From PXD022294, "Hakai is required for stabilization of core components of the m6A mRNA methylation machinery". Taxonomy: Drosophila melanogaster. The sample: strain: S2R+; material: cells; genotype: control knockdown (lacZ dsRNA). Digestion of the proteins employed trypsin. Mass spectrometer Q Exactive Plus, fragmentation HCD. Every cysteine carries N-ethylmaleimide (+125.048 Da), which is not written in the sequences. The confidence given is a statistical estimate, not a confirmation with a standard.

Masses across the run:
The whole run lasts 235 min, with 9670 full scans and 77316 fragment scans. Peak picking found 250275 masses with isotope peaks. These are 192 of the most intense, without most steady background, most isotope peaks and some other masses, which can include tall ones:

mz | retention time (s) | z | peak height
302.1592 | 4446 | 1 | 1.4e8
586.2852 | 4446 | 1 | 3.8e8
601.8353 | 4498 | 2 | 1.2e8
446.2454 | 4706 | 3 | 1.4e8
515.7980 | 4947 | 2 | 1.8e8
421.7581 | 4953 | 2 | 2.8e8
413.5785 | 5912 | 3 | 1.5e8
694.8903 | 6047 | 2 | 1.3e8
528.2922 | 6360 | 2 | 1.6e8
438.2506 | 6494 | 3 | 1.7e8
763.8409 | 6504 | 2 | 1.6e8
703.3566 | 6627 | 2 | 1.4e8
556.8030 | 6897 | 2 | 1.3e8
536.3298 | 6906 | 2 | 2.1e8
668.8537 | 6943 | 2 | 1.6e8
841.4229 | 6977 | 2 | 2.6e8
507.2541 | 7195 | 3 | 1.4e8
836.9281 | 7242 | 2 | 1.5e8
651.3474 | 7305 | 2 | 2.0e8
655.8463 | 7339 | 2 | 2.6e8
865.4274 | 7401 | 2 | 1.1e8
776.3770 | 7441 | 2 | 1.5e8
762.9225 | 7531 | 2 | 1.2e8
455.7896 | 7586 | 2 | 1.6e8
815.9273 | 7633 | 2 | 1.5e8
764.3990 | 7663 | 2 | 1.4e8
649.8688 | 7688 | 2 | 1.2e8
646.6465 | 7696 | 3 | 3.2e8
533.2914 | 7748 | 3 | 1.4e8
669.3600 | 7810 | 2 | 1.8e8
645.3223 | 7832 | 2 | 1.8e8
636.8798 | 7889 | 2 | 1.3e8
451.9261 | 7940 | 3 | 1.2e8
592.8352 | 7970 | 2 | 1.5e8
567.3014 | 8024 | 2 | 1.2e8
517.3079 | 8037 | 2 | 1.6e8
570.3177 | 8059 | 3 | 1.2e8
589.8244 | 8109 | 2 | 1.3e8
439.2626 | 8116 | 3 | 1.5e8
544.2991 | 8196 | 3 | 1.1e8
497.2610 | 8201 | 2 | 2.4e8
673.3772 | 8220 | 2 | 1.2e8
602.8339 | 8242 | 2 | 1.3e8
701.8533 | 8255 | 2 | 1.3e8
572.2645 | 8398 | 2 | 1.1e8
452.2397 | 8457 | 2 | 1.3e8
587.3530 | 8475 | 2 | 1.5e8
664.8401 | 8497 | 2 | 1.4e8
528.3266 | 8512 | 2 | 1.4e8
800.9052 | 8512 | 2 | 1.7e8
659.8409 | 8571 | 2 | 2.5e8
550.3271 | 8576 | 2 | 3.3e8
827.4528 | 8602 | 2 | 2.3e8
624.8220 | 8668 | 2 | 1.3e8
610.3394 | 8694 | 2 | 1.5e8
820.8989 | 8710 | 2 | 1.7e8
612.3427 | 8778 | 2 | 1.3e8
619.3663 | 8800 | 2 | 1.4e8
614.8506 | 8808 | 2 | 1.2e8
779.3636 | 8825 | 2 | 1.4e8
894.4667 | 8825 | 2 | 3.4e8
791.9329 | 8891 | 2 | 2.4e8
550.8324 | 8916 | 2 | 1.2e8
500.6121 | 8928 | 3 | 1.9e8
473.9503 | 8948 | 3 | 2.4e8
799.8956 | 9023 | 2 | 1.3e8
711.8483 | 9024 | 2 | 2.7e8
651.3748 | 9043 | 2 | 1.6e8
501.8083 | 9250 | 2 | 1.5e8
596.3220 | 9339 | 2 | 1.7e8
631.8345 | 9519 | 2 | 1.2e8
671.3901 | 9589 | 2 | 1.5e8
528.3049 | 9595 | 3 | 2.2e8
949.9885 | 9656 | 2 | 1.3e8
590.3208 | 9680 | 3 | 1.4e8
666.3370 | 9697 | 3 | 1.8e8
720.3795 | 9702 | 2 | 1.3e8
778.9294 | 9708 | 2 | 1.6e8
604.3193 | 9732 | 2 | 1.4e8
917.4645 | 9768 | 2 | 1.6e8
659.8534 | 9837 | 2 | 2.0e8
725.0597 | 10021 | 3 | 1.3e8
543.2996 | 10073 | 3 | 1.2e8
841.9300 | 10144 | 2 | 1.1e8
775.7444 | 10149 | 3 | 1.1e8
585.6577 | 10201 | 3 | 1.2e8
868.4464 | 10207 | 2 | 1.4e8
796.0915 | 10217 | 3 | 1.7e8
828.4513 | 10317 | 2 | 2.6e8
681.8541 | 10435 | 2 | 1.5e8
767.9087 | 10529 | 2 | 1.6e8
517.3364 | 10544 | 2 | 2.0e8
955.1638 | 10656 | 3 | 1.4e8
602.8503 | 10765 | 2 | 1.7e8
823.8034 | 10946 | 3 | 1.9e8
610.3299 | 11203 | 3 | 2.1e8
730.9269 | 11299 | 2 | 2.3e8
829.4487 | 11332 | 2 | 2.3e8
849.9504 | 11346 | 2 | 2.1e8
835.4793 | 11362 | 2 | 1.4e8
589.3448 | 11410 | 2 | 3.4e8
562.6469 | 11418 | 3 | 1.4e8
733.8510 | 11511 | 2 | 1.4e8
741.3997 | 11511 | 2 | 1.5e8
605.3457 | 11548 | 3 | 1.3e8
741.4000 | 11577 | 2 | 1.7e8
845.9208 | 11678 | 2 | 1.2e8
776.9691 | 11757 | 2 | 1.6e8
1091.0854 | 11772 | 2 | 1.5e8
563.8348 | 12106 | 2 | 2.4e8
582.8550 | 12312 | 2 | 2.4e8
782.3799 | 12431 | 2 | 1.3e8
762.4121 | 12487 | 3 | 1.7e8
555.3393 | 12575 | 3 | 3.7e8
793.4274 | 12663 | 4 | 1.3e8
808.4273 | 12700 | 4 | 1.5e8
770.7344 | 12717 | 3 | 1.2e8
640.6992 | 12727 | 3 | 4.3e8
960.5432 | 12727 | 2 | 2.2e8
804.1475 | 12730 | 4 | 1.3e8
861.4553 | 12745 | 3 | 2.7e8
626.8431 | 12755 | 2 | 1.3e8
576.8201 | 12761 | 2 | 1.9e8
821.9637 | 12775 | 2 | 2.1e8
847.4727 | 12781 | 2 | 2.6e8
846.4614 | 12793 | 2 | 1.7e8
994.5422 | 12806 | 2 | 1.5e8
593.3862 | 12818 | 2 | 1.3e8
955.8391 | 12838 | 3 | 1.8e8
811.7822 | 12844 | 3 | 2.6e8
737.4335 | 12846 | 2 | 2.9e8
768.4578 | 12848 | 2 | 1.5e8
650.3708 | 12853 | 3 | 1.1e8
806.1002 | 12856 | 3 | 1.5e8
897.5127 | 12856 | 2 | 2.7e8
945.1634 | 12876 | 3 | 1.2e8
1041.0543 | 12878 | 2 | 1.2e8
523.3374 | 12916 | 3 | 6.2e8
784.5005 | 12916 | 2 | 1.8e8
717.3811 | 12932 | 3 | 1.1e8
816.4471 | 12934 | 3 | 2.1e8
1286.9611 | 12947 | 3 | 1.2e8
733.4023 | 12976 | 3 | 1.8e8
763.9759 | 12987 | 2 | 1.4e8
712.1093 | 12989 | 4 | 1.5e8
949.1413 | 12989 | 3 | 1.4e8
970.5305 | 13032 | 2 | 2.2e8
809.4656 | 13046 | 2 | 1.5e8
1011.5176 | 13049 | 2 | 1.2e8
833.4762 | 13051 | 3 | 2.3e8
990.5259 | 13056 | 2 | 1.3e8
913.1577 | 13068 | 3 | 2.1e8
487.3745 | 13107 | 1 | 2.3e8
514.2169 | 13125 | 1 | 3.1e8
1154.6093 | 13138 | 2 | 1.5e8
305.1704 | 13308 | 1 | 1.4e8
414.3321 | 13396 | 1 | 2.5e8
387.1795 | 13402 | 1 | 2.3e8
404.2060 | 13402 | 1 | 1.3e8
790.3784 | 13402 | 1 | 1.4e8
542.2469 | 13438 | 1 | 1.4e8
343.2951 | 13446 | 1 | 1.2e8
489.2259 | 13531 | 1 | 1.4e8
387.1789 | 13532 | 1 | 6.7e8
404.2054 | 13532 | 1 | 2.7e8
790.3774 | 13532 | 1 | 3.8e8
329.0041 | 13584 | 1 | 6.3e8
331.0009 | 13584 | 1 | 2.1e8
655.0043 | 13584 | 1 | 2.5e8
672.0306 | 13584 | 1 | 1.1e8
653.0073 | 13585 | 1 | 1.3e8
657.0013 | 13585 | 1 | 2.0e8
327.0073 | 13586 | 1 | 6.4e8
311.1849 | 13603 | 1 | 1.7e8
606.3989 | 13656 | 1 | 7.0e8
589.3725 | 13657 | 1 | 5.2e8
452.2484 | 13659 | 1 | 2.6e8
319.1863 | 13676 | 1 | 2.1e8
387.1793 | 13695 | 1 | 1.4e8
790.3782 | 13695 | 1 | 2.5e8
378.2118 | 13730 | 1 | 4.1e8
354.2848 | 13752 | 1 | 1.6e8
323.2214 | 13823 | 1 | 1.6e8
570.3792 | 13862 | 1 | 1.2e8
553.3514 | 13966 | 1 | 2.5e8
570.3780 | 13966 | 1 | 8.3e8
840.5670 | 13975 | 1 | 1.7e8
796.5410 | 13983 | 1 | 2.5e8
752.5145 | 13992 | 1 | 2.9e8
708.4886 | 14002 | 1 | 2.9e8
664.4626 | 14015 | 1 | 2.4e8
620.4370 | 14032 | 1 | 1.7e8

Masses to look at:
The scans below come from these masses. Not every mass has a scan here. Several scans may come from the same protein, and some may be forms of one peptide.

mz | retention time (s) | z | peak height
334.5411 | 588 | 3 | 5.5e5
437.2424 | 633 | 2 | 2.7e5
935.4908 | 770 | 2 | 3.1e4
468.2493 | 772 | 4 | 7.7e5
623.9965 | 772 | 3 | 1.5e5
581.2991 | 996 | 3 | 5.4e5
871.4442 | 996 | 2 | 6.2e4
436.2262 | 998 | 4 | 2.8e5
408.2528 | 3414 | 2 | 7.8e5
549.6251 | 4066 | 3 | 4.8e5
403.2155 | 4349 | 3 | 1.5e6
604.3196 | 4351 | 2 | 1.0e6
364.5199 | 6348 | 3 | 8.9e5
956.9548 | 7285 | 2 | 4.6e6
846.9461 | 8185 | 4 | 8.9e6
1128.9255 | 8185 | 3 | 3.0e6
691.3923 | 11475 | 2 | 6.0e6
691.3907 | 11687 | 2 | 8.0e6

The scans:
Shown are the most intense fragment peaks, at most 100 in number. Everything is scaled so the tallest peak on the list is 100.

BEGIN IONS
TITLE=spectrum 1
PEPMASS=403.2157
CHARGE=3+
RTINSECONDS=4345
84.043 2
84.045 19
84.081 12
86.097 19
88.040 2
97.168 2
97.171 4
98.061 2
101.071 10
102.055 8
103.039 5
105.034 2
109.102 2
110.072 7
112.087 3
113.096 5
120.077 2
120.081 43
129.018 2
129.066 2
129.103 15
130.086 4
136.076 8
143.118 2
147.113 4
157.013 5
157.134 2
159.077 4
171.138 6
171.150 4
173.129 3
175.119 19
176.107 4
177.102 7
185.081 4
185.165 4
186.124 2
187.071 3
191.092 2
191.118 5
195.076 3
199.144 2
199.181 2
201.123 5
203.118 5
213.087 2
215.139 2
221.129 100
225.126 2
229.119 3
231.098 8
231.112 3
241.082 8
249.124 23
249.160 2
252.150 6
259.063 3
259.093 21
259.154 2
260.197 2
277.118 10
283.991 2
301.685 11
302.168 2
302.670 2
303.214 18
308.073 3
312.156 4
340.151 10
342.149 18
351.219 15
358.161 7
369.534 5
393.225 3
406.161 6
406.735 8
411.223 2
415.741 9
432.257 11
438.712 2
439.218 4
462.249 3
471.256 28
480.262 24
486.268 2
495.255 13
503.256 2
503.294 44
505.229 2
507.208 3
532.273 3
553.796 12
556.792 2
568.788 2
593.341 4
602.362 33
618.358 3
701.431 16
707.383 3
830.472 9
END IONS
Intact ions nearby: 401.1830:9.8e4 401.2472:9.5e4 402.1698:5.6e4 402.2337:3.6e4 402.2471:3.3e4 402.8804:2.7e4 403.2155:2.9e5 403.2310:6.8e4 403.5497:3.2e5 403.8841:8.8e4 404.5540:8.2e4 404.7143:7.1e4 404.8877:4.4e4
Peptide call: TFEEVVAEKR
Match confidence: very strong
Could also be: n/a
Ion assignments: y1 = 175.119; y2 = 303.214; y3 = 432.257; y4 = 503.294; y4^2 = 252.150; y5 = 602.362; y5^2 = 301.685; y6 = 701.431; y6^2 = 351.219; y7 = 830.472; y7^2 = 415.741; y8^2 = 480.262; y9^2 = 553.796; y9^3 = 369.534; b2 = 249.124; b4 = 507.208; y4-NH3 = 486.268; y7-H2O^2 = 406.735; y8-H2O^2 = 471.256; b2-H2O = 231.112; a2 = 221.129; int(VV-CO) = 171.150; int(VV) = 199.144; int(EV-CO) = 201.123; int(EV) = 229.119; int(EE-CO) = 231.098; int(EE-H2O) = 241.082; int(EE) = 259.093; int(FE) = 277.118; int(EEV-H2O) = 340.151; int(EEV) = 358.161; int(FEE) = 406.161; int(FEEV) = 505.229; immonium E-H2O = 84.045; immonium K-NH3 = 84.081; immonium E = 102.055; immonium R-NH3 = 112.087; immonium F = 120.081

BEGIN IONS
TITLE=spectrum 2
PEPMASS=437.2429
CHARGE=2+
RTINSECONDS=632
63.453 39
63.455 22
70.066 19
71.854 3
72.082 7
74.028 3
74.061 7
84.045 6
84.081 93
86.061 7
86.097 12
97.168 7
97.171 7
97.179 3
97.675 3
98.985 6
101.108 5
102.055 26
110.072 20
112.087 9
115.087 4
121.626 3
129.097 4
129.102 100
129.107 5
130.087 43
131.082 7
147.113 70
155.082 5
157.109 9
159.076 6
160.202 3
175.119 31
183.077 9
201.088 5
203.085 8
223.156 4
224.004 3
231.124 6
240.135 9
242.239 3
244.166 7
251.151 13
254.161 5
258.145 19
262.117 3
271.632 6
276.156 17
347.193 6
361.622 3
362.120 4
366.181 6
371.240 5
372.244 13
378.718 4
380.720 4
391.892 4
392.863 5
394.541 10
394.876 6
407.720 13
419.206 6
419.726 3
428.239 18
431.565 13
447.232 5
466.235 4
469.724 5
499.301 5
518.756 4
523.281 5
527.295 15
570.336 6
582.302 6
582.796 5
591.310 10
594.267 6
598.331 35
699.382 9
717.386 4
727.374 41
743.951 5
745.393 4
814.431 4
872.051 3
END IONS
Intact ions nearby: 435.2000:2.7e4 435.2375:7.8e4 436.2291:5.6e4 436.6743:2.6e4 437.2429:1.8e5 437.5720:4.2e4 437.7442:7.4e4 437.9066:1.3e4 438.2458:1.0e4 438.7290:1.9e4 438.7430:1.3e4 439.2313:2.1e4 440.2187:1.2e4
Peptide call: RPSSVAEK
Match confidence: very strong
Could also be: n/a
Ion assignments: y1 = 147.113; y2 = 276.156; y3 = 347.193; b2 = 254.161; b5 = 527.295; b6 = 598.331; b7 = 727.374; y1-H2O = 129.102; y1-NH3 = 130.087; y2-H2O = 258.145; a5 = 499.301; a6 = 570.336; a7 = 699.382; p-H2O^2 = 428.239; immonium P = 70.066; immonium V = 72.082; immonium E-H2O = 84.045; immonium K-NH3 = 84.081; immonium K = 101.108; immonium E = 102.055; immonium R-NH3 = 112.087

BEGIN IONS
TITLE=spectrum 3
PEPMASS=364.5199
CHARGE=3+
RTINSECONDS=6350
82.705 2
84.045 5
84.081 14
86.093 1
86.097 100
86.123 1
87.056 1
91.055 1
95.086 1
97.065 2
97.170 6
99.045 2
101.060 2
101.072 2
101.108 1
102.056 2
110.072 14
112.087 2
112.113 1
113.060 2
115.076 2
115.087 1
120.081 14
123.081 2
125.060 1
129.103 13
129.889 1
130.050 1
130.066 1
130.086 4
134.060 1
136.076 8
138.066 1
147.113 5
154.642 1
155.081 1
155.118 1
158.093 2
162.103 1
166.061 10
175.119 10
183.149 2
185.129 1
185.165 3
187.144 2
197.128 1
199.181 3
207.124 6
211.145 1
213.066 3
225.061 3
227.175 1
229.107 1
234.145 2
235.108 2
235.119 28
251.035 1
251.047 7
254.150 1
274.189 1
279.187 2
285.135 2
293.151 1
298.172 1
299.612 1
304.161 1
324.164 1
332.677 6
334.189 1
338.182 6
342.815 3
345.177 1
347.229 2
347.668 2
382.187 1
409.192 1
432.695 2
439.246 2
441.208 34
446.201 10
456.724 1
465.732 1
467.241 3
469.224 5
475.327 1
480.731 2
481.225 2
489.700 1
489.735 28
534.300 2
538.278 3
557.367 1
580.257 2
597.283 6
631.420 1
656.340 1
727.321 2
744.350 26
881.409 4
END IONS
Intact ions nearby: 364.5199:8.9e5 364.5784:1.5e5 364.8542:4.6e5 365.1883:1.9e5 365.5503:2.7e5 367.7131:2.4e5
Peptide call: LPHFQMYR
Match confidence: very strong
Could also be: n/a
Ion assignments: y1 = 175.119; y2 = 338.182; y3 = 469.224; y4 = 597.283; y5 = 744.350; y6 = 881.409; y6^2 = 441.208; y7^2 = 489.735; b2 = 211.145; y1-NH3 = 158.093; y4-NH3 = 580.257; y5-NH3 = 727.321; y6-NH3^2 = 432.695; y7-NH3^2 = 481.225; a2 = 183.149; int(PH-CO) = 207.124; int(PH) = 235.119; int(HF) = 285.135; int(PHF) = 382.187; immonium Q-NH3 = 84.045; immonium L/I = 86.097; immonium Q = 101.072; immonium H = 110.072; immonium R-NH3 = 112.087; immonium F = 120.081; immonium Y = 136.076

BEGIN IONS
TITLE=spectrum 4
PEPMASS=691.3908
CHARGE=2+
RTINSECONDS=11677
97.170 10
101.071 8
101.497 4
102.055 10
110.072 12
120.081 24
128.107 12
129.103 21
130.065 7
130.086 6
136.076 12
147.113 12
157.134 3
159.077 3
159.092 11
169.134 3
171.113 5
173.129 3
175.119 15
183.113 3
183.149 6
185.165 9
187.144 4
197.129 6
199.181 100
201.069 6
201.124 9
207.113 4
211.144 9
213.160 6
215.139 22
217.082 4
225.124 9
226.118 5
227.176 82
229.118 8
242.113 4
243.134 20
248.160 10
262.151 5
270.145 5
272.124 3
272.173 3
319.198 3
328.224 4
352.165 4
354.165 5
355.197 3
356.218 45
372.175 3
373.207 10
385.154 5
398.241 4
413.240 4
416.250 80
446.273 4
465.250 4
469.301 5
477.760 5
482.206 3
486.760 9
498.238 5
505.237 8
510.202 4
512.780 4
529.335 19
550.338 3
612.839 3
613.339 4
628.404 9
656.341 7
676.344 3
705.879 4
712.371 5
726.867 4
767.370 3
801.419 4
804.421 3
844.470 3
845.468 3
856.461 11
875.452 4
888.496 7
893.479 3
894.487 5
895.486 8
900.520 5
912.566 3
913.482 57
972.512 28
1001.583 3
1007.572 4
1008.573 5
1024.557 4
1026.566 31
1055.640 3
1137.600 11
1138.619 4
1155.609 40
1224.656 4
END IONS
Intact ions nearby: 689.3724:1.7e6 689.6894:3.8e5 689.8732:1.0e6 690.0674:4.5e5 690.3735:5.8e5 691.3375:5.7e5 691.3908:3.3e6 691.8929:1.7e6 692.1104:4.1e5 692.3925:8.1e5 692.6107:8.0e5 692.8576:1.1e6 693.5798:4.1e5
Peptide call: LLELGCVLPATK
Match confidence: very strong
Could also be: n/a
Ion assignments: y1 = 147.113; y2 = 248.160; y3 = 319.198; y4 = 416.250; y5 = 529.335; y6 = 628.404; y7 = 856.461; y8 = 913.482; y9 = 1026.566; y10 = 1155.609; b2 = 227.176; b3 = 356.218; b4 = 469.301; y1-H2O = 129.103; y1-NH3 = 130.086; y4-H2O = 398.241; y10-H2O = 1137.600; a2 = 199.181; a3 = 328.224; int(LG) = 171.113; int(LP-CO) = 183.149; int(VL-CO) = 185.165; int(LP) = 211.144; int(VL) = 213.160; int(LE-CO) = 215.139; int(LE-H2O) = 225.124; int(LE) = 243.134; int(PAT) = 270.145; int(GCV) = 385.154; int(LELG) = 413.240; int(LGCV) = 498.238; immonium E = 102.055

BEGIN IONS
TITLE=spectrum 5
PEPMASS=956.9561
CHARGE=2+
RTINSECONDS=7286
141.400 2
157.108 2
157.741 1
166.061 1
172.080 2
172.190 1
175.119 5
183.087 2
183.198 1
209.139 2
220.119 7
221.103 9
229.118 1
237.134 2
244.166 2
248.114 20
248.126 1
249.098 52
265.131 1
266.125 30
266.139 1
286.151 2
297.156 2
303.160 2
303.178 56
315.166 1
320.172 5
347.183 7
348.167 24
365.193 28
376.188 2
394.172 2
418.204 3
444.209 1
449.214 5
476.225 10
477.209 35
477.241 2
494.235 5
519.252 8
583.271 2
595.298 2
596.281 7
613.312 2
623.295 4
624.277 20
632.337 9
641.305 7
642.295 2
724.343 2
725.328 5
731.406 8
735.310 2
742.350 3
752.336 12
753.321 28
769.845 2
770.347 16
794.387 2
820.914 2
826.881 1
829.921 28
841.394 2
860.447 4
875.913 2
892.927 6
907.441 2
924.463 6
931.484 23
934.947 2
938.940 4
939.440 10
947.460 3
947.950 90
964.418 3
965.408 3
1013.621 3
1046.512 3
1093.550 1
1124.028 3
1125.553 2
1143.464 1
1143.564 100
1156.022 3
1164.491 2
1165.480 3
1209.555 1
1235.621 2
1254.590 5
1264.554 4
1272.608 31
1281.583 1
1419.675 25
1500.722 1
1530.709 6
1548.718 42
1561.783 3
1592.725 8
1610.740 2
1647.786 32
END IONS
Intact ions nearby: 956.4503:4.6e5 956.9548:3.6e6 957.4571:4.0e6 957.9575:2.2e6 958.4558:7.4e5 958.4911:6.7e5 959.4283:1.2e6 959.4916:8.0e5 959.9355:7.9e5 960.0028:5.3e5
Peptide call: QHVEFEPDAEVLTDQR
Match confidence: very strong
Could also be: n/a
Ion assignments: y1 = 175.119; y2 = 303.178; y3 = 418.204; y4 = 519.252; y5 = 632.337; y6 = 731.406; y7 = 860.447; y8 = 931.484; y9 = 1046.512; y10 = 1143.564; y11 = 1272.608; y12 = 1419.675; y13 = 1548.718; y14 = 1647.786; y15^2 = 892.927; b2 = 266.125; b3 = 365.193; b4 = 494.235; b5 = 641.305; b6 = 770.347; b11 = 1281.583; b14 = 1610.740; y1-H2O = 157.108; y2-NH3 = 286.151; y10-H2O = 1125.553; y11-H2O = 1254.590; y13-H2O = 1530.709; b2-H2O = 248.114; b2-NH3 = 249.098; b3-H2O = 347.183; b3-NH3 = 348.167; b4-H2O = 476.225; b4-NH3 = 477.209; b5-H2O = 623.295; b5-NH3 = 624.277; b6-H2O = 752.336; b6-NH3 = 753.321; b8-H2O = 964.418; b8-NH3 = 965.408; b10-H2O = 1164.491; b10-NH3 = 1165.480; b11-NH3 = 1264.554; b14-H2O = 1592.725; a5 = 613.312; a6 = 742.350; p-H2O^2 = 947.950; int(HV-CO) = 209.139; int(VE) = 229.118; int(HV) = 237.134; int(VEF) = 376.188

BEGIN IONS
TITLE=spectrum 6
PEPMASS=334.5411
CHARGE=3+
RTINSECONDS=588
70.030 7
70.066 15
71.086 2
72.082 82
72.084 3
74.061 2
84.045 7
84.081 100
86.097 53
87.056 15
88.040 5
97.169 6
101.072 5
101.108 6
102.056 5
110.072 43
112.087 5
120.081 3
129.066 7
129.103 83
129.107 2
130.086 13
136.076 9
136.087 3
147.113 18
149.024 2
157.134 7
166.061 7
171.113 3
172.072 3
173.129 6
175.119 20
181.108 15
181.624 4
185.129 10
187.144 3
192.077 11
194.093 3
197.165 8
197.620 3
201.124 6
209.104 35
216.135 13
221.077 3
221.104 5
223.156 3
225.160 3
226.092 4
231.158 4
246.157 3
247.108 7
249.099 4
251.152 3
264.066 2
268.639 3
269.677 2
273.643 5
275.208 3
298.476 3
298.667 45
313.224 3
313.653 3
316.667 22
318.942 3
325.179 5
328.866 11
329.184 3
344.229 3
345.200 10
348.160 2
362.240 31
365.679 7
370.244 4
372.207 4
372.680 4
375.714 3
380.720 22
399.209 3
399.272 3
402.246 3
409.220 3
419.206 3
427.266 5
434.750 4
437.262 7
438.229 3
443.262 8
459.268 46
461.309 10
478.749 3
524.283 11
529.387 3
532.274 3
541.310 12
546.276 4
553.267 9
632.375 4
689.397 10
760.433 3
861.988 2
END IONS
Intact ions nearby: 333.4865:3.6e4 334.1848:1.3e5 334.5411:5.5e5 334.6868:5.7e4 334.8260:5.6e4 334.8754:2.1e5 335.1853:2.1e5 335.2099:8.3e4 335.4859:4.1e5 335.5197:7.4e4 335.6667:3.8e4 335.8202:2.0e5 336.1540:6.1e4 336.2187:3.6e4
Peptide call: KIAGGNVSKK
Match confidence: very strong
Could also be: n/a
Ion assignments: y1 = 147.113; y1^2 = 74.061; y2 = 275.208; y3 = 362.240; y3^2 = 181.624; y4 = 461.309; y4^2 = 231.158; y6 = 632.375; y7 = 689.397; y7^2 = 345.200; y8 = 760.433; y8^2 = 380.720; y9^2 = 437.262; b3 = 313.224; b4 = 370.244; b5 = 427.266; b6 = 541.310; y1-H2O = 129.103; y1-NH3 = 130.086; y3-H2O = 344.229; y8-NH3^2 = 372.207; b2-NH3 = 225.160; b6-NH3 = 524.283; a1 = 101.108; a5 = 399.272; p-NH3^3 = 328.866; immonium V = 72.082; immonium K-NH3 = 84.081; immonium L/I = 86.097; immonium N = 87.056

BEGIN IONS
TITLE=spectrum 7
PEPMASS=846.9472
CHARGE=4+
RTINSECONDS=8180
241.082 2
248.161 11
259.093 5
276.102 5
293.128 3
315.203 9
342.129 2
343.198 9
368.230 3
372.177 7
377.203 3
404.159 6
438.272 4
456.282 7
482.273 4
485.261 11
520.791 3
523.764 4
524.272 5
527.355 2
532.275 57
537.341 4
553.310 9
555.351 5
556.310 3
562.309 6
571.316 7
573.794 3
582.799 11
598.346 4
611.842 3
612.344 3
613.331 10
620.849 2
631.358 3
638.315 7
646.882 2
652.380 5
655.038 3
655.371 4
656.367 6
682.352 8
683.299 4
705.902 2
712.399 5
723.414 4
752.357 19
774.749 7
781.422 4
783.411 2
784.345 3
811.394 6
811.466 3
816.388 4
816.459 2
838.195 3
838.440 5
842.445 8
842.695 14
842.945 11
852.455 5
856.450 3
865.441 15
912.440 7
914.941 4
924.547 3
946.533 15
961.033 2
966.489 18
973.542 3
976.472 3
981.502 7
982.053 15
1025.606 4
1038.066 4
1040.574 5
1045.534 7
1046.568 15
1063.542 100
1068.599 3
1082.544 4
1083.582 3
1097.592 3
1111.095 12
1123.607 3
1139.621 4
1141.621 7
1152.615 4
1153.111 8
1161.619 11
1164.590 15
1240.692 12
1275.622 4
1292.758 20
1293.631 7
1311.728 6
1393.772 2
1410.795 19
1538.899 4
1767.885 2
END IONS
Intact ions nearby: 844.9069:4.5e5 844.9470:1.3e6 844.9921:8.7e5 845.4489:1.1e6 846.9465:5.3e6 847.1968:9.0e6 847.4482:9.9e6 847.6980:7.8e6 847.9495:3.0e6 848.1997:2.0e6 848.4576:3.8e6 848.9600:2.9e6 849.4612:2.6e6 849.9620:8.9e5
Peptide call: TAGILVNKNETVAVKPAANAEETPTLNNFETK
Match confidence: very strong
Could also be: n/a
Ion assignments: y2 = 248.161; y3 = 377.203; y4 = 524.272; y5 = 638.315; y6 = 752.357; y7 = 865.441; y8 = 966.489; y9 = 1063.542; y9^2 = 532.275; y10 = 1164.590; y10^2 = 582.799; y11 = 1293.631; b4 = 343.198; b5 = 456.282; b6 = 555.351; b10 = 1040.574; b10^2 = 520.791; b11 = 1141.621; b11^2 = 571.316; b12 = 1240.692; b12^2 = 620.849; b13 = 1311.728; b13^2 = 656.367; b14 = 1410.795; b14^2 = 705.902; b15 = 1538.899; b19^2 = 946.533; b19^3 = 631.358; b20^2 = 982.053; b20^3 = 655.038; b21^2 = 1046.568; b22^2 = 1111.095; b23^2 = 1161.619; b23^3 = 774.749; y9-H2O = 1045.534; y9-NH3^2 = 523.764; y10-H2O^2 = 573.794; y11-H2O = 1275.622; y17-H2O^2 = 914.941; b5-H2O = 438.272; b6-H2O = 537.341; b11-H2O = 1123.607; b11-H2O^2 = 562.309; b12-H2O^2 = 611.842; b14-NH3 = 1393.772; b20-NH3^2 = 973.542; b21-NH3^2 = 1038.066; b23-H2O^2 = 1152.615; b23-NH3^2 = 1153.111; a4 = 315.203; a6 = 527.355; p-H2O^4 = 842.445; p-NH3^4 = 842.695; int(EE-H2O) = 241.082; int(EE) = 259.093; int(KPAA) = 368.230; b12-H2O^2 13C = 612.344; b20^3 13C = 655.371; p-NH3^4 13C = 842.945

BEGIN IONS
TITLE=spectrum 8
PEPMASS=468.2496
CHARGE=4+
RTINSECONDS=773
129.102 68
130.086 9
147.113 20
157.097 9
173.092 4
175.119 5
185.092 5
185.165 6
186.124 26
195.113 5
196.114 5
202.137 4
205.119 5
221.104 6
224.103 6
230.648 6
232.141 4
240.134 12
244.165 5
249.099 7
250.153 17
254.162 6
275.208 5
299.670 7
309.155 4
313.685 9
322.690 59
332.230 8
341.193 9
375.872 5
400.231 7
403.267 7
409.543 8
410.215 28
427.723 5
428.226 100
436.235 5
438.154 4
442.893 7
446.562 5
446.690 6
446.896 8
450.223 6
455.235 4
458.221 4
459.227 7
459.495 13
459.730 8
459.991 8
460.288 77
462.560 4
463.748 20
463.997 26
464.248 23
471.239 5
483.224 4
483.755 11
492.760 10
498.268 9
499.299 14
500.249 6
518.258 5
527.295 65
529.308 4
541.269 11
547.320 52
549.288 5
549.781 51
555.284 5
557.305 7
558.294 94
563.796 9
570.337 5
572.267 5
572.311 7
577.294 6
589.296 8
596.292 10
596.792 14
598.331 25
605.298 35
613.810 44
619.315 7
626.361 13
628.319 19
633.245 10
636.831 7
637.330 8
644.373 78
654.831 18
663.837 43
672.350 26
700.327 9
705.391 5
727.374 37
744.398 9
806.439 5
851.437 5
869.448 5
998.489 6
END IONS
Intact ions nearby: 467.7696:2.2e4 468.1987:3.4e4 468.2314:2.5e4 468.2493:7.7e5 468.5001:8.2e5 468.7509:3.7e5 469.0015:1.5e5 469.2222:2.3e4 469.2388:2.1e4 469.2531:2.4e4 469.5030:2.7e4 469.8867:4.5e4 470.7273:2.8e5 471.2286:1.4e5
Compared with scan 2, this peptide measures about 996.50 Da heavier. Recurring here: that scan's b2, b5, b6, b7 and y1.
Peptide call: RPSSVAEKENQPSGAGKK
Match confidence: very strong
Could also be: n/a
Ion assignments: y1 = 147.113; y2 = 275.208; y3 = 332.230; y4 = 403.267; y4^2 = 202.137; y5 = 460.288; y5^2 = 230.648; y6 = 547.320; y7 = 644.373; y7^2 = 322.690; y11^2 = 572.311; y12^2 = 636.831; y13^2 = 672.350; b2 = 254.162; b3 = 341.193; b4 = 428.226; b5 = 527.295; b6 = 598.331; b6^2 = 299.670; b7 = 727.374; b9^2 = 492.760; b10^2 = 549.781; b11^2 = 613.810; b11^3 = 409.543; y1-H2O = 129.102; y1-NH3 = 130.086; y6-H2O = 529.308; y7-H2O = 626.361; y7-H2O^2 = 313.685; y9-NH3 = 869.448; y10-NH3 = 998.489; y11-NH3^2 = 563.796; y12-NH3^2 = 628.319; y13-NH3^2 = 663.837; b4-H2O = 410.215; b9-H2O^2 = 483.755; b10-NH3^2 = 541.269; b11-NH3^2 = 605.298; a4 = 400.231; a5 = 499.299; a6 = 570.337; p-H2O^4 = 463.748; p-NH3^4 = 463.997; int(PS-CO) = 157.097; int(PS) = 185.092; int(GK) = 186.124; int(AEKE) = 458.221; int(PSGAGK) = 498.268; int(KENQ) = 500.249; p-NH3^4 13C = 464.248; y12^2 13C = 637.330

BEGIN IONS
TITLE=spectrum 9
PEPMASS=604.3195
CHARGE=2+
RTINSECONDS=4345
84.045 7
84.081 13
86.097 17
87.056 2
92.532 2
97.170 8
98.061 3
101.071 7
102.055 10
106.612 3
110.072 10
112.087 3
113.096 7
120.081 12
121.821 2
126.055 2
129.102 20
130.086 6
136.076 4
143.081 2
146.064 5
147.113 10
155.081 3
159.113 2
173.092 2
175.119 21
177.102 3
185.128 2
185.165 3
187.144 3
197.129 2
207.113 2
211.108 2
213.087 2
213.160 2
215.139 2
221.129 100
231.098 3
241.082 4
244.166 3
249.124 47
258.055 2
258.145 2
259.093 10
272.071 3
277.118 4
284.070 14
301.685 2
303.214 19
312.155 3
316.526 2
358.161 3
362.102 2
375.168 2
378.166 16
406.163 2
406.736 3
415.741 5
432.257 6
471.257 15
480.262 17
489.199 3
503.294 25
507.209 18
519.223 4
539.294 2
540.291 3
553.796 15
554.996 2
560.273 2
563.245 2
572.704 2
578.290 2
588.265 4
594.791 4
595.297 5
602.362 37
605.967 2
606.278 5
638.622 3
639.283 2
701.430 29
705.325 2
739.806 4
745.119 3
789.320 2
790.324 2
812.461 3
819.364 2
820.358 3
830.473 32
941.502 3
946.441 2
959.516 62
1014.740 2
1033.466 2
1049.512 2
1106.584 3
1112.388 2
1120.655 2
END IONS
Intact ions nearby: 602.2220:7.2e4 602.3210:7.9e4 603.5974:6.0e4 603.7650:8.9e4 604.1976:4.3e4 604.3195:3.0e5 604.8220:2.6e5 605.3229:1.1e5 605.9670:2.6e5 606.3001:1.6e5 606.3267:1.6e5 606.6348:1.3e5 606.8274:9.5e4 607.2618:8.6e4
Same neutral mass as scan 1, at another charge and at about the same time. Shared peaks include that scan's y4, y5, y5^2, y6, y7, y7^2, y8^2 and y9^2.
Peptide call: TFEEVVAEKR
Match confidence: very strong
Could also be: n/a
Ion assignments: y1 = 175.119; y2 = 303.214; y3 = 432.257; y4 = 503.294; y5 = 602.362; y5^2 = 301.685; y6 = 701.430; y7 = 830.473; y7^2 = 415.741; y8 = 959.516; y8^2 = 480.262; y9 = 1106.584; y9^2 = 553.796; b2 = 249.124; b3 = 378.166; b4 = 507.209; b5 = 606.278; y7-H2O = 812.461; y7-H2O^2 = 406.736; y8-H2O = 941.502; y8-H2O^2 = 471.257; b4-H2O = 489.199; b5-H2O = 588.265; a2 = 221.129; int(EE-CO) = 231.098; int(EE-H2O) = 241.082; int(EK) = 258.145; int(EE) = 259.093; int(FE) = 277.118; int(EEV) = 358.161; int(FEE) = 406.163; immonium E-H2O = 84.045; immonium K-NH3 = 84.081; immonium E = 102.055; immonium R-NH3 = 112.087; immonium F = 120.081

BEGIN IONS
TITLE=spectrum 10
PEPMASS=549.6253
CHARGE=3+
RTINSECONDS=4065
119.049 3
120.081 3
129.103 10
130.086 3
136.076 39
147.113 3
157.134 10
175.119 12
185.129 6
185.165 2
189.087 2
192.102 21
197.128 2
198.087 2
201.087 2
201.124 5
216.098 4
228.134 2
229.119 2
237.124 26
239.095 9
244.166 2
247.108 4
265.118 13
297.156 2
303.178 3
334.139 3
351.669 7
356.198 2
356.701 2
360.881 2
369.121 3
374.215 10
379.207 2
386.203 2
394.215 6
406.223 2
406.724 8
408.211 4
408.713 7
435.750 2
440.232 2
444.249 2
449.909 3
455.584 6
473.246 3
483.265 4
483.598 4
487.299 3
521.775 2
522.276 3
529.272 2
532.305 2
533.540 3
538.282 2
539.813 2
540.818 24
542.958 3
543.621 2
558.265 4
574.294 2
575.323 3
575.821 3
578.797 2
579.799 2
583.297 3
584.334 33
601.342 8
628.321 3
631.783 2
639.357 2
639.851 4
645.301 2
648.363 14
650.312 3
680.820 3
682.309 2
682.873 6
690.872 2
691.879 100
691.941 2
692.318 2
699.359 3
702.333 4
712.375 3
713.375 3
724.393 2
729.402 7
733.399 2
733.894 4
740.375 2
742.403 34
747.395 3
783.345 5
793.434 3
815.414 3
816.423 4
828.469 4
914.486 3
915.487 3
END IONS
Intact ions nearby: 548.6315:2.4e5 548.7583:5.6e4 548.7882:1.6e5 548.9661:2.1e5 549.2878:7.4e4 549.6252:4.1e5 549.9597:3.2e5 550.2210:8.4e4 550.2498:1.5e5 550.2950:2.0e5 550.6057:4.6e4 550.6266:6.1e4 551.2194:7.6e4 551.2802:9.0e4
Peptide call: YTSQSPILQRPSNR
Match confidence: very strong
Could also be: n/a
Ion assignments: y1 = 175.119; y4 = 473.246; y6^2 = 379.207; y7^2 = 435.750; y9^2 = 540.818; y10^2 = 584.334; y11^2 = 648.363; y12^2 = 691.879; y13^2 = 742.403; b2 = 265.118; y6-NH3 = 740.375; y9-NH3^2 = 532.305; y10-H2O^2 = 575.323; y10-NH3^2 = 575.821; y11-H2O^2 = 639.357; y11-NH3^2 = 639.851; y12-H2O^2 = 682.873; y13-H2O^2 = 733.399; y13-NH3^2 = 733.894; b2-H2O = 247.108; b3-H2O = 334.139; p-H2O^3 = 543.621; int(TS) = 189.087; int(SQ-H2O) = 198.087; int(SQ) = 216.098; immonium Y = 136.076
Likely interfering peptide: ALNHHEIVQNIAQR [z=3] - b2 = 185.129; y2 = 303.178; y3 = 374.215; y4 = 487.299; y5 = 601.342; b6 = 702.333; y6 = 729.402; b7 = 815.414; y7 = 828.469; b8 = 914.486

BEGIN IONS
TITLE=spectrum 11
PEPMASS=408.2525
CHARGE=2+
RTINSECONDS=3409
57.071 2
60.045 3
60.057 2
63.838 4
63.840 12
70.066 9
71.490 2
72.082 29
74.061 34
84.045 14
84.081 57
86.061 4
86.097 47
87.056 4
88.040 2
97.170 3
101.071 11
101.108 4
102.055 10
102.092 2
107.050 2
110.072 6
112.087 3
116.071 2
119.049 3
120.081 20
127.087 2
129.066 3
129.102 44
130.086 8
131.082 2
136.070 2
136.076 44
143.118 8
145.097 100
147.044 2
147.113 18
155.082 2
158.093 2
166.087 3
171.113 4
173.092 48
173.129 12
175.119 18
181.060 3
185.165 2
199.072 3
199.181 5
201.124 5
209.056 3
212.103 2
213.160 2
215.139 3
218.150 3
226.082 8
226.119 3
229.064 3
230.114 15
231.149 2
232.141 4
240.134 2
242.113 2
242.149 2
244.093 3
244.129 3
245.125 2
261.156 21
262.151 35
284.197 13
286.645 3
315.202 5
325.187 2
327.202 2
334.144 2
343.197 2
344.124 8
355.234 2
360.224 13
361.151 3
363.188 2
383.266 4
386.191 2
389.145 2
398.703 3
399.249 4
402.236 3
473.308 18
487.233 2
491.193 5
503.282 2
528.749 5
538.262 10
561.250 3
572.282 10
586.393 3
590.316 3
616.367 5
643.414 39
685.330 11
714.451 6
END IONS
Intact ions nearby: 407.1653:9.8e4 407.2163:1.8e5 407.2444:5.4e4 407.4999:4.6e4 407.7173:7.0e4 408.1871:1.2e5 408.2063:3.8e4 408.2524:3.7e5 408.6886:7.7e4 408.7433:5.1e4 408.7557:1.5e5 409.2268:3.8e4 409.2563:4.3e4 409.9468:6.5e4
Peptide call: TAGILVNK
Match confidence: very strong
Could also be: n/a
Ion assignments: y1 = 147.113; y2 = 261.156; y3 = 360.224; y4 = 473.308; y5 = 586.393; y6 = 643.414; y7 = 714.451; b2 = 173.092; b3 = 230.114; b4 = 343.197; y1-H2O = 129.102; y1-NH3 = 130.086; y2-NH3 = 244.129; b2-H2O = 155.082; b3-H2O = 212.103; b4-H2O = 325.187; a1 = 74.061; a2 = 145.097; a4 = 315.202; p-H2O^2 = 399.249; int(AG-CO) = 101.071; int(AG) = 129.066; int(GI-CO) = 143.118; int(GI) = 171.113; int(LV-CO) = 185.165; int(LV) = 213.160; int(AGI) = 242.149; int(GIL) = 284.197; int(LVN) = 327.202; int(AGIL) = 355.234; int(GILV) = 383.266; immonium V = 72.082; immonium K-NH3 = 84.081; immonium L/I = 86.097; immonium N = 87.056; immonium K = 101.108

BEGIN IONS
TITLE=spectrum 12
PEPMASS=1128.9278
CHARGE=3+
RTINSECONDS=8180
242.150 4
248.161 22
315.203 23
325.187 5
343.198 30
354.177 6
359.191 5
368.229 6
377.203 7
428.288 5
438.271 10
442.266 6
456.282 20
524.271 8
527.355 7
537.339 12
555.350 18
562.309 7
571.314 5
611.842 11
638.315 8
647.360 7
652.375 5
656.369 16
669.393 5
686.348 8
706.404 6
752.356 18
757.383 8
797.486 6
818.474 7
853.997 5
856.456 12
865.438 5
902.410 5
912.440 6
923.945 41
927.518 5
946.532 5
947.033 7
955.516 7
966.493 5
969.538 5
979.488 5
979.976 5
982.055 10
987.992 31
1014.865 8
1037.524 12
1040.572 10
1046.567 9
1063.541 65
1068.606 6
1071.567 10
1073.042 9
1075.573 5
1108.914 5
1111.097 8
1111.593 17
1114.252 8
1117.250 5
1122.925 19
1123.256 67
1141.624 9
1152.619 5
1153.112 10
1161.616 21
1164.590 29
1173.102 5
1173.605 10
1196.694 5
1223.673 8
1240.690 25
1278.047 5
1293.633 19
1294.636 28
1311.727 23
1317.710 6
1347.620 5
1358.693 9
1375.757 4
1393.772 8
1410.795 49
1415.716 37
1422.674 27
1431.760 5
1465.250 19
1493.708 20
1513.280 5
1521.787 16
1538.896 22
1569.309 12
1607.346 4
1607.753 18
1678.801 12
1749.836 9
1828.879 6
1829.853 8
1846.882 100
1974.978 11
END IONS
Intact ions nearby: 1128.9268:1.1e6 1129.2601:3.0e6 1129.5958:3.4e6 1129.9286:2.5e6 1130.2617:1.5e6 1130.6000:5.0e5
The same neutral mass as scan 7, in a different charge state and at about the same time. The peaks in common include that scan's y4, y5, y6, y7, y8, y9, y10 and y11.
Peptide call: TAGILVNKNETVAVKPAANAEETPTLNNFETK
Match confidence: very strong
Could also be: n/a
Ion assignments: y2 = 248.161; y3 = 377.203; y4 = 524.271; y5 = 638.315; y6 = 752.356; y7 = 865.438; y8 = 966.493; y9 = 1063.541; y10 = 1164.590; y11 = 1293.633; y12 = 1422.674; y13 = 1493.708; y14 = 1607.753; y15 = 1678.801; y16 = 1749.836; y17 = 1846.882; y17^2 = 923.945; y18 = 1974.978; y18^2 = 987.992; y19^2 = 1037.524; y20^2 = 1073.042; y22^2 = 1173.102; y24^2 = 1294.636; y25^2 = 1358.693; y26^2 = 1415.716; y27^2 = 1465.250; y28^2 = 1521.787; y30^3 = 1071.567; b4 = 343.198; b5 = 456.282; b6 = 555.350; b7 = 669.393; b8 = 797.486; b10 = 1040.572; b11 = 1141.624; b11^2 = 571.314; b12 = 1240.690; b13 = 1311.727; b13^2 = 656.369; b14 = 1410.795; b15 = 1538.896; b16^2 = 818.474; b17^2 = 853.997; b19^2 = 946.532; b20^2 = 982.055; b21^2 = 1046.567; b22^2 = 1111.097; b23^2 = 1161.616; b30^2 = 1569.309; y3-H2O = 359.191; y17-H2O = 1828.879; y17-NH3 = 1829.853; y28-NH3^2 = 1513.280; b4-H2O = 325.187; b5-H2O = 438.271; b6-H2O = 537.339; b11-H2O^2 = 562.309; b12-NH3 = 1223.673; b12-H2O^2 = 611.842; b13-H2O^2 = 647.360; b14-NH3 = 1393.772; b23-H2O^2 = 1152.619; b23-NH3^2 = 1153.112; a4 = 315.203; a5 = 428.288; a6 = 527.355; p-H2O^3 = 1122.925; p-NH3^3 = 1123.256; int(AGI) = 242.150; int(PAAN) = 354.177; int(KPAA) = 368.229; b19^2 13C = 947.033; b22^2 13C = 1111.593; y22^2 13C = 1173.605

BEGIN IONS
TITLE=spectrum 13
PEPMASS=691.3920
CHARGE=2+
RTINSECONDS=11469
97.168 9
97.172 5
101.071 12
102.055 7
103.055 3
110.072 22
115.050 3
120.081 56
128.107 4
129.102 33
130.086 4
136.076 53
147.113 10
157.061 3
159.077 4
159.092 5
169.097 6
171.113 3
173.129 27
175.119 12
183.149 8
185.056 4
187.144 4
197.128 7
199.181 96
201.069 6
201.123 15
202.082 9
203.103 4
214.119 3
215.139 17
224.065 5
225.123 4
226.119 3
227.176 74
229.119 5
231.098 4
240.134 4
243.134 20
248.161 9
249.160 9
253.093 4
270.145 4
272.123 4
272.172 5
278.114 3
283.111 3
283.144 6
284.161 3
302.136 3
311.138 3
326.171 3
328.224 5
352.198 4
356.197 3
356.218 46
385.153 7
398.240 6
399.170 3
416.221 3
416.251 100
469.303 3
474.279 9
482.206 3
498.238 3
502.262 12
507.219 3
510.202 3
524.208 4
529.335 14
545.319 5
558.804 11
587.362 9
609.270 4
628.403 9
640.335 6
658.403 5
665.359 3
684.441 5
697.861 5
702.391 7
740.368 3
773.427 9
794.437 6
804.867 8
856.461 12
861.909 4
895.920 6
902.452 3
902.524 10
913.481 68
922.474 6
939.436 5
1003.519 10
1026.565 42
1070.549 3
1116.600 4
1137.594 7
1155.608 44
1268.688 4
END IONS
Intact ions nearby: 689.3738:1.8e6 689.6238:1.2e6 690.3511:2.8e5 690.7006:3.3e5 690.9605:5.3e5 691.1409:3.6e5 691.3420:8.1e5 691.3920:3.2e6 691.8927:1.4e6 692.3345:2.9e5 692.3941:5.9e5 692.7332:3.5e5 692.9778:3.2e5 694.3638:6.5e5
Same precursor as scan 4, but 3 min earlier. The peaks in common include that scan's y2, y4, y5, y6, y7, y8, y9 and y10.
Peptide call: LLELGCVLPATK
Match confidence: very strong
Could also be: n/a
Ion assignments: y1 = 147.113; y2 = 248.161; y4 = 416.251; y5 = 529.335; y6 = 628.403; y7 = 856.461; y8 = 913.481; y9 = 1026.565; y10 = 1155.608; y11 = 1268.688; b2 = 227.176; b3 = 356.218; b4 = 469.303; y1-H2O = 129.102; y1-NH3 = 130.086; y4-H2O = 398.240; y10-H2O = 1137.594; a2 = 199.181; a3 = 328.224; int(PA) = 169.097; int(LG) = 171.113; int(LE-CO) = 215.139; int(LE-H2O) = 225.123; int(LE) = 243.134; int(PAT) = 270.145; int(GCV) = 385.153; int(LGC) = 399.170; int(LGCV) = 498.238; immonium E = 102.055

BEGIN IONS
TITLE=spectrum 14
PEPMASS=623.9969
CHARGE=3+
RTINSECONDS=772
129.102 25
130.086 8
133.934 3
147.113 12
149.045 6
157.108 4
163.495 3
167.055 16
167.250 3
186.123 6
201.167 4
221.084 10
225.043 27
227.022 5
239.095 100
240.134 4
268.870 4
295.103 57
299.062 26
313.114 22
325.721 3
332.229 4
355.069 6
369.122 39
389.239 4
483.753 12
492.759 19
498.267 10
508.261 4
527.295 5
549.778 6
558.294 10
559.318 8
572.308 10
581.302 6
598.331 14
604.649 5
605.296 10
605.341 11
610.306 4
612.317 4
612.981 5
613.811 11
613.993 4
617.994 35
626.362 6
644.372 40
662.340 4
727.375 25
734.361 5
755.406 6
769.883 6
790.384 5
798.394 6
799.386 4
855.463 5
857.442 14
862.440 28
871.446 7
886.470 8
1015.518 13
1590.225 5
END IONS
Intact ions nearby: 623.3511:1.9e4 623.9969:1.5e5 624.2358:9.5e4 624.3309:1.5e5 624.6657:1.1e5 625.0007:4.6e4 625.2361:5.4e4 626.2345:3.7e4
The same neutral mass as scan 8, in a different charge state and at about the same time. Recurring here: scan 8's b7, b9^2, b10^2, b11^2, y1, y3, y7 and y11^2.
Peptide call: RPSSVAEKENQPSGAGKK
Match confidence: very strong
Could also be: n/a
Ion assignments: y1 = 147.113; y3 = 332.229; y7 = 644.372; y9 = 886.470; y10 = 1015.518; y10^2 = 508.261; y11^2 = 572.308; y17^2 = 857.442; b5 = 527.295; b6 = 598.331; b7 = 727.375; b8 = 855.463; b9^2 = 492.759; b10^2 = 549.778; b11^2 = 613.811; b12^2 = 662.340; b14^2 = 734.361; b15^2 = 769.883; b16^2 = 798.394; b17^2 = 862.440; y1-H2O = 129.102; y1-NH3 = 130.086; y7-H2O = 626.362; y8-NH3 = 755.406; b6-NH3 = 581.302; b9-H2O^2 = 483.753; b11-NH3^2 = 605.296; p-H2O^3 = 617.994; int(GK) = 186.123; int(PSGAGK) = 498.267

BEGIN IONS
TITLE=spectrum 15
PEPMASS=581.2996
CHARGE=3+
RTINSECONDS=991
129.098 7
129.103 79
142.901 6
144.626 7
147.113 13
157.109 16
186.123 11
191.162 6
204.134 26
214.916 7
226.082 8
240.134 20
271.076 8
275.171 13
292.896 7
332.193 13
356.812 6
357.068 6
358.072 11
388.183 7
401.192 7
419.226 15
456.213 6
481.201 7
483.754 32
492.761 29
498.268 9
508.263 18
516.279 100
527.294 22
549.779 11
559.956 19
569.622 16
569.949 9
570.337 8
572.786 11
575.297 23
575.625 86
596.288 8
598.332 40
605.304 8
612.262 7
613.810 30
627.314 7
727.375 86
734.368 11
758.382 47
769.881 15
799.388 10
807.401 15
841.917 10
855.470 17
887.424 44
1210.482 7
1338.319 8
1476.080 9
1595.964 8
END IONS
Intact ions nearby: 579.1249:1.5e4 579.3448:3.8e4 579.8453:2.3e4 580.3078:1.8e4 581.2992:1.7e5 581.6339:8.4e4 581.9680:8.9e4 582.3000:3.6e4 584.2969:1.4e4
Relative to scan 14, this peptide measures about 128.09 Da lighter. The peaks in common include that scan's b7, b8, b9^2, b10^2, b11^2, b14^2, b15^2 and y1. Shifted by that mass, divided by the ion's charge: that scan's y3 to 204.134 (y2 here), y7 to 516.279 (y6 here), y9 to 758.382 (y8 here), y10 to 887.424 (y9 here), y11^2 to 508.263 (y10^2 here).
Peptide call: RPSSVAEKENQPSGAGK
Match confidence: very strong
Could also be: n/a
Ion assignments: y1 = 147.113; y2 = 204.134; y3 = 275.171; y4 = 332.193; y5 = 419.226; y6 = 516.279; y8 = 758.382; y9 = 887.424; y10^2 = 508.263; y11^2 = 572.786; b5 = 527.294; b6 = 598.332; b7 = 727.375; b8 = 855.470; b9^2 = 492.761; b10^2 = 549.779; b11^2 = 613.810; b14^2 = 734.368; b15^2 = 769.881; y1-H2O = 129.103; y2-H2O = 186.123; y6-H2O = 498.268; y7-NH3 = 627.314; b9-H2O^2 = 483.754; b11-NH3^2 = 605.304; a6 = 570.337; p-H2O^3 = 575.297; p-NH3^3 = 575.625

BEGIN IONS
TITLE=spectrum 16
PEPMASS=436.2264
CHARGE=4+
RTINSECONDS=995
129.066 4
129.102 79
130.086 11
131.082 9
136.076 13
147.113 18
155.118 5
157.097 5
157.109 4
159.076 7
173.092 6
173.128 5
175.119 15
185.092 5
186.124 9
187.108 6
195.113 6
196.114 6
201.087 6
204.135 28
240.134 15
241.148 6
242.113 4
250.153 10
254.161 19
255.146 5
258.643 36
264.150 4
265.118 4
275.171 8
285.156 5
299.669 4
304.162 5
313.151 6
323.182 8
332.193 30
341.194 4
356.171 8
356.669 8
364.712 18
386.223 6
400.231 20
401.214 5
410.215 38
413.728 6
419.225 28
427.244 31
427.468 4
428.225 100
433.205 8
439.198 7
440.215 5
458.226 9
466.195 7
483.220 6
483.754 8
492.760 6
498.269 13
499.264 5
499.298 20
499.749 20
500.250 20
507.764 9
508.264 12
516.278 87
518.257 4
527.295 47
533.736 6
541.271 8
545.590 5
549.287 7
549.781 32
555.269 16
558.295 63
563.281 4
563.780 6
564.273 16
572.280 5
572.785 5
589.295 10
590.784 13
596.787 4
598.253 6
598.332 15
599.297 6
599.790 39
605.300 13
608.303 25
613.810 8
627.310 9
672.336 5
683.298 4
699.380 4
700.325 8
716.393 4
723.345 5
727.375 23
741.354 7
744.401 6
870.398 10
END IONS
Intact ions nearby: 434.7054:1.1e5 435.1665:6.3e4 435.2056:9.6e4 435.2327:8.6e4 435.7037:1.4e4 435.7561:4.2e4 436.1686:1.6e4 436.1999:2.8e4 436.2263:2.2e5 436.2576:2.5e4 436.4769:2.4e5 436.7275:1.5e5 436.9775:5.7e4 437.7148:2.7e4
Same neutral mass as scan 15, at another charge and at about the same time. The peaks in common include scan 15's y1, y2, y3, y4, y5, y6, y10^2 and y11^2.
Peptide call: RPSSVAEKENQPSGAGK
Match confidence: very strong
Could also be: n/a
Ion assignments: y1 = 147.113; y2 = 204.135; y3 = 275.171; y4 = 332.193; y5 = 419.225; y6 = 516.278; y6^2 = 258.643; y10^2 = 508.264; y11^2 = 572.785; y12^2 = 608.303; b2 = 254.161; b3 = 341.194; b4 = 428.225; b5 = 527.295; b5^2 = 264.150; b6 = 598.332; b6^2 = 299.669; b7 = 727.375; b9^2 = 492.760; b10^2 = 549.781; b11^2 = 613.810; y1-H2O = 129.102; y1-NH3 = 130.086; y2-H2O = 186.124; y2-NH3 = 187.108; y5-H2O = 401.214; y6-H2O = 498.269; y7-NH3 = 627.310; y8-NH3 = 741.354; y9-NH3 = 870.398; y10-NH3^2 = 499.749; y11-H2O^2 = 563.780; y11-NH3^2 = 564.273; y12-H2O^2 = 599.297; y12-NH3^2 = 599.790; b3-H2O = 323.182; b4-H2O = 410.215; b5-H2O^2 = 255.146; b9-H2O^2 = 483.754; b10-NH3^2 = 541.271; b11-NH3^2 = 605.300; a4 = 400.231; a5 = 499.298; a7 = 699.380; int(GA) = 129.066; int(PS-CO) = 157.097; int(AE-CO) = 173.092; int(PS) = 185.092; int(AE) = 201.087; int(PSG) = 242.113; int(QPS) = 313.151; int(AEKE) = 458.226; int(KENQ) = 500.250

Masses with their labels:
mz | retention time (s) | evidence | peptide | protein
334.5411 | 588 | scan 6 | KIAGGNVSKK | alt
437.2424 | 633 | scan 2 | RPSSVAEK | alt
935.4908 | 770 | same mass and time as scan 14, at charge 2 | RPSSVAEKENQPSGAGKK | alt
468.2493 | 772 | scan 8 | RPSSVAEKENQPSGAGKK | alt
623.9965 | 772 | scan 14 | RPSSVAEKENQPSGAGKK | alt
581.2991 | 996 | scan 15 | RPSSVAEKENQPSGAGK | alt
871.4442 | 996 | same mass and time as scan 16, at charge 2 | RPSSVAEKENQPSGAGK | alt
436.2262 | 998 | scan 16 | RPSSVAEKENQPSGAGK | alt
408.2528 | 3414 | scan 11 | TAGILVNK | alt
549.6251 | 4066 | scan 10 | YTSQSPILQRPSNR | CG15099
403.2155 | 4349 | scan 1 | TFEEVVAEKR | alt
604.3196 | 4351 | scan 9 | TFEEVVAEKR | alt
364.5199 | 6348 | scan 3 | LPHFQMYR | CG15099
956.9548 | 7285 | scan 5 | QHVEFEPDAEVLTDQR | alt
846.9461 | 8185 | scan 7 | TAGILVNKNETVAVKPAANAEETPTLNNFETK | alt
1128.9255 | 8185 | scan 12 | TAGILVNKNETVAVKPAANAEETPTLNNFETK | alt
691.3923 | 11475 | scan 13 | LLELGCVLPATK | CG15099
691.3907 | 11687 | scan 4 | LLELGCVLPATK | CG15099

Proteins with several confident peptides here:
- Scans 1, 2, 5, 6, 7, 8, 9, 11, 12, 14, 15 and 16: 8 peptides of Aluminum tubes, isoform G (alt, Q960Y8). These scans cover residues 31-40, 111-144, 157-188 and 217-226 of its 874 residues.
- Scans 3, 4, 10 and 13: 3 peptides of Protein DOP1 homolog (CG15099, A1ZBE8). These scans cover residues 2454-2473 and 2521-2534 of its 2599 residues.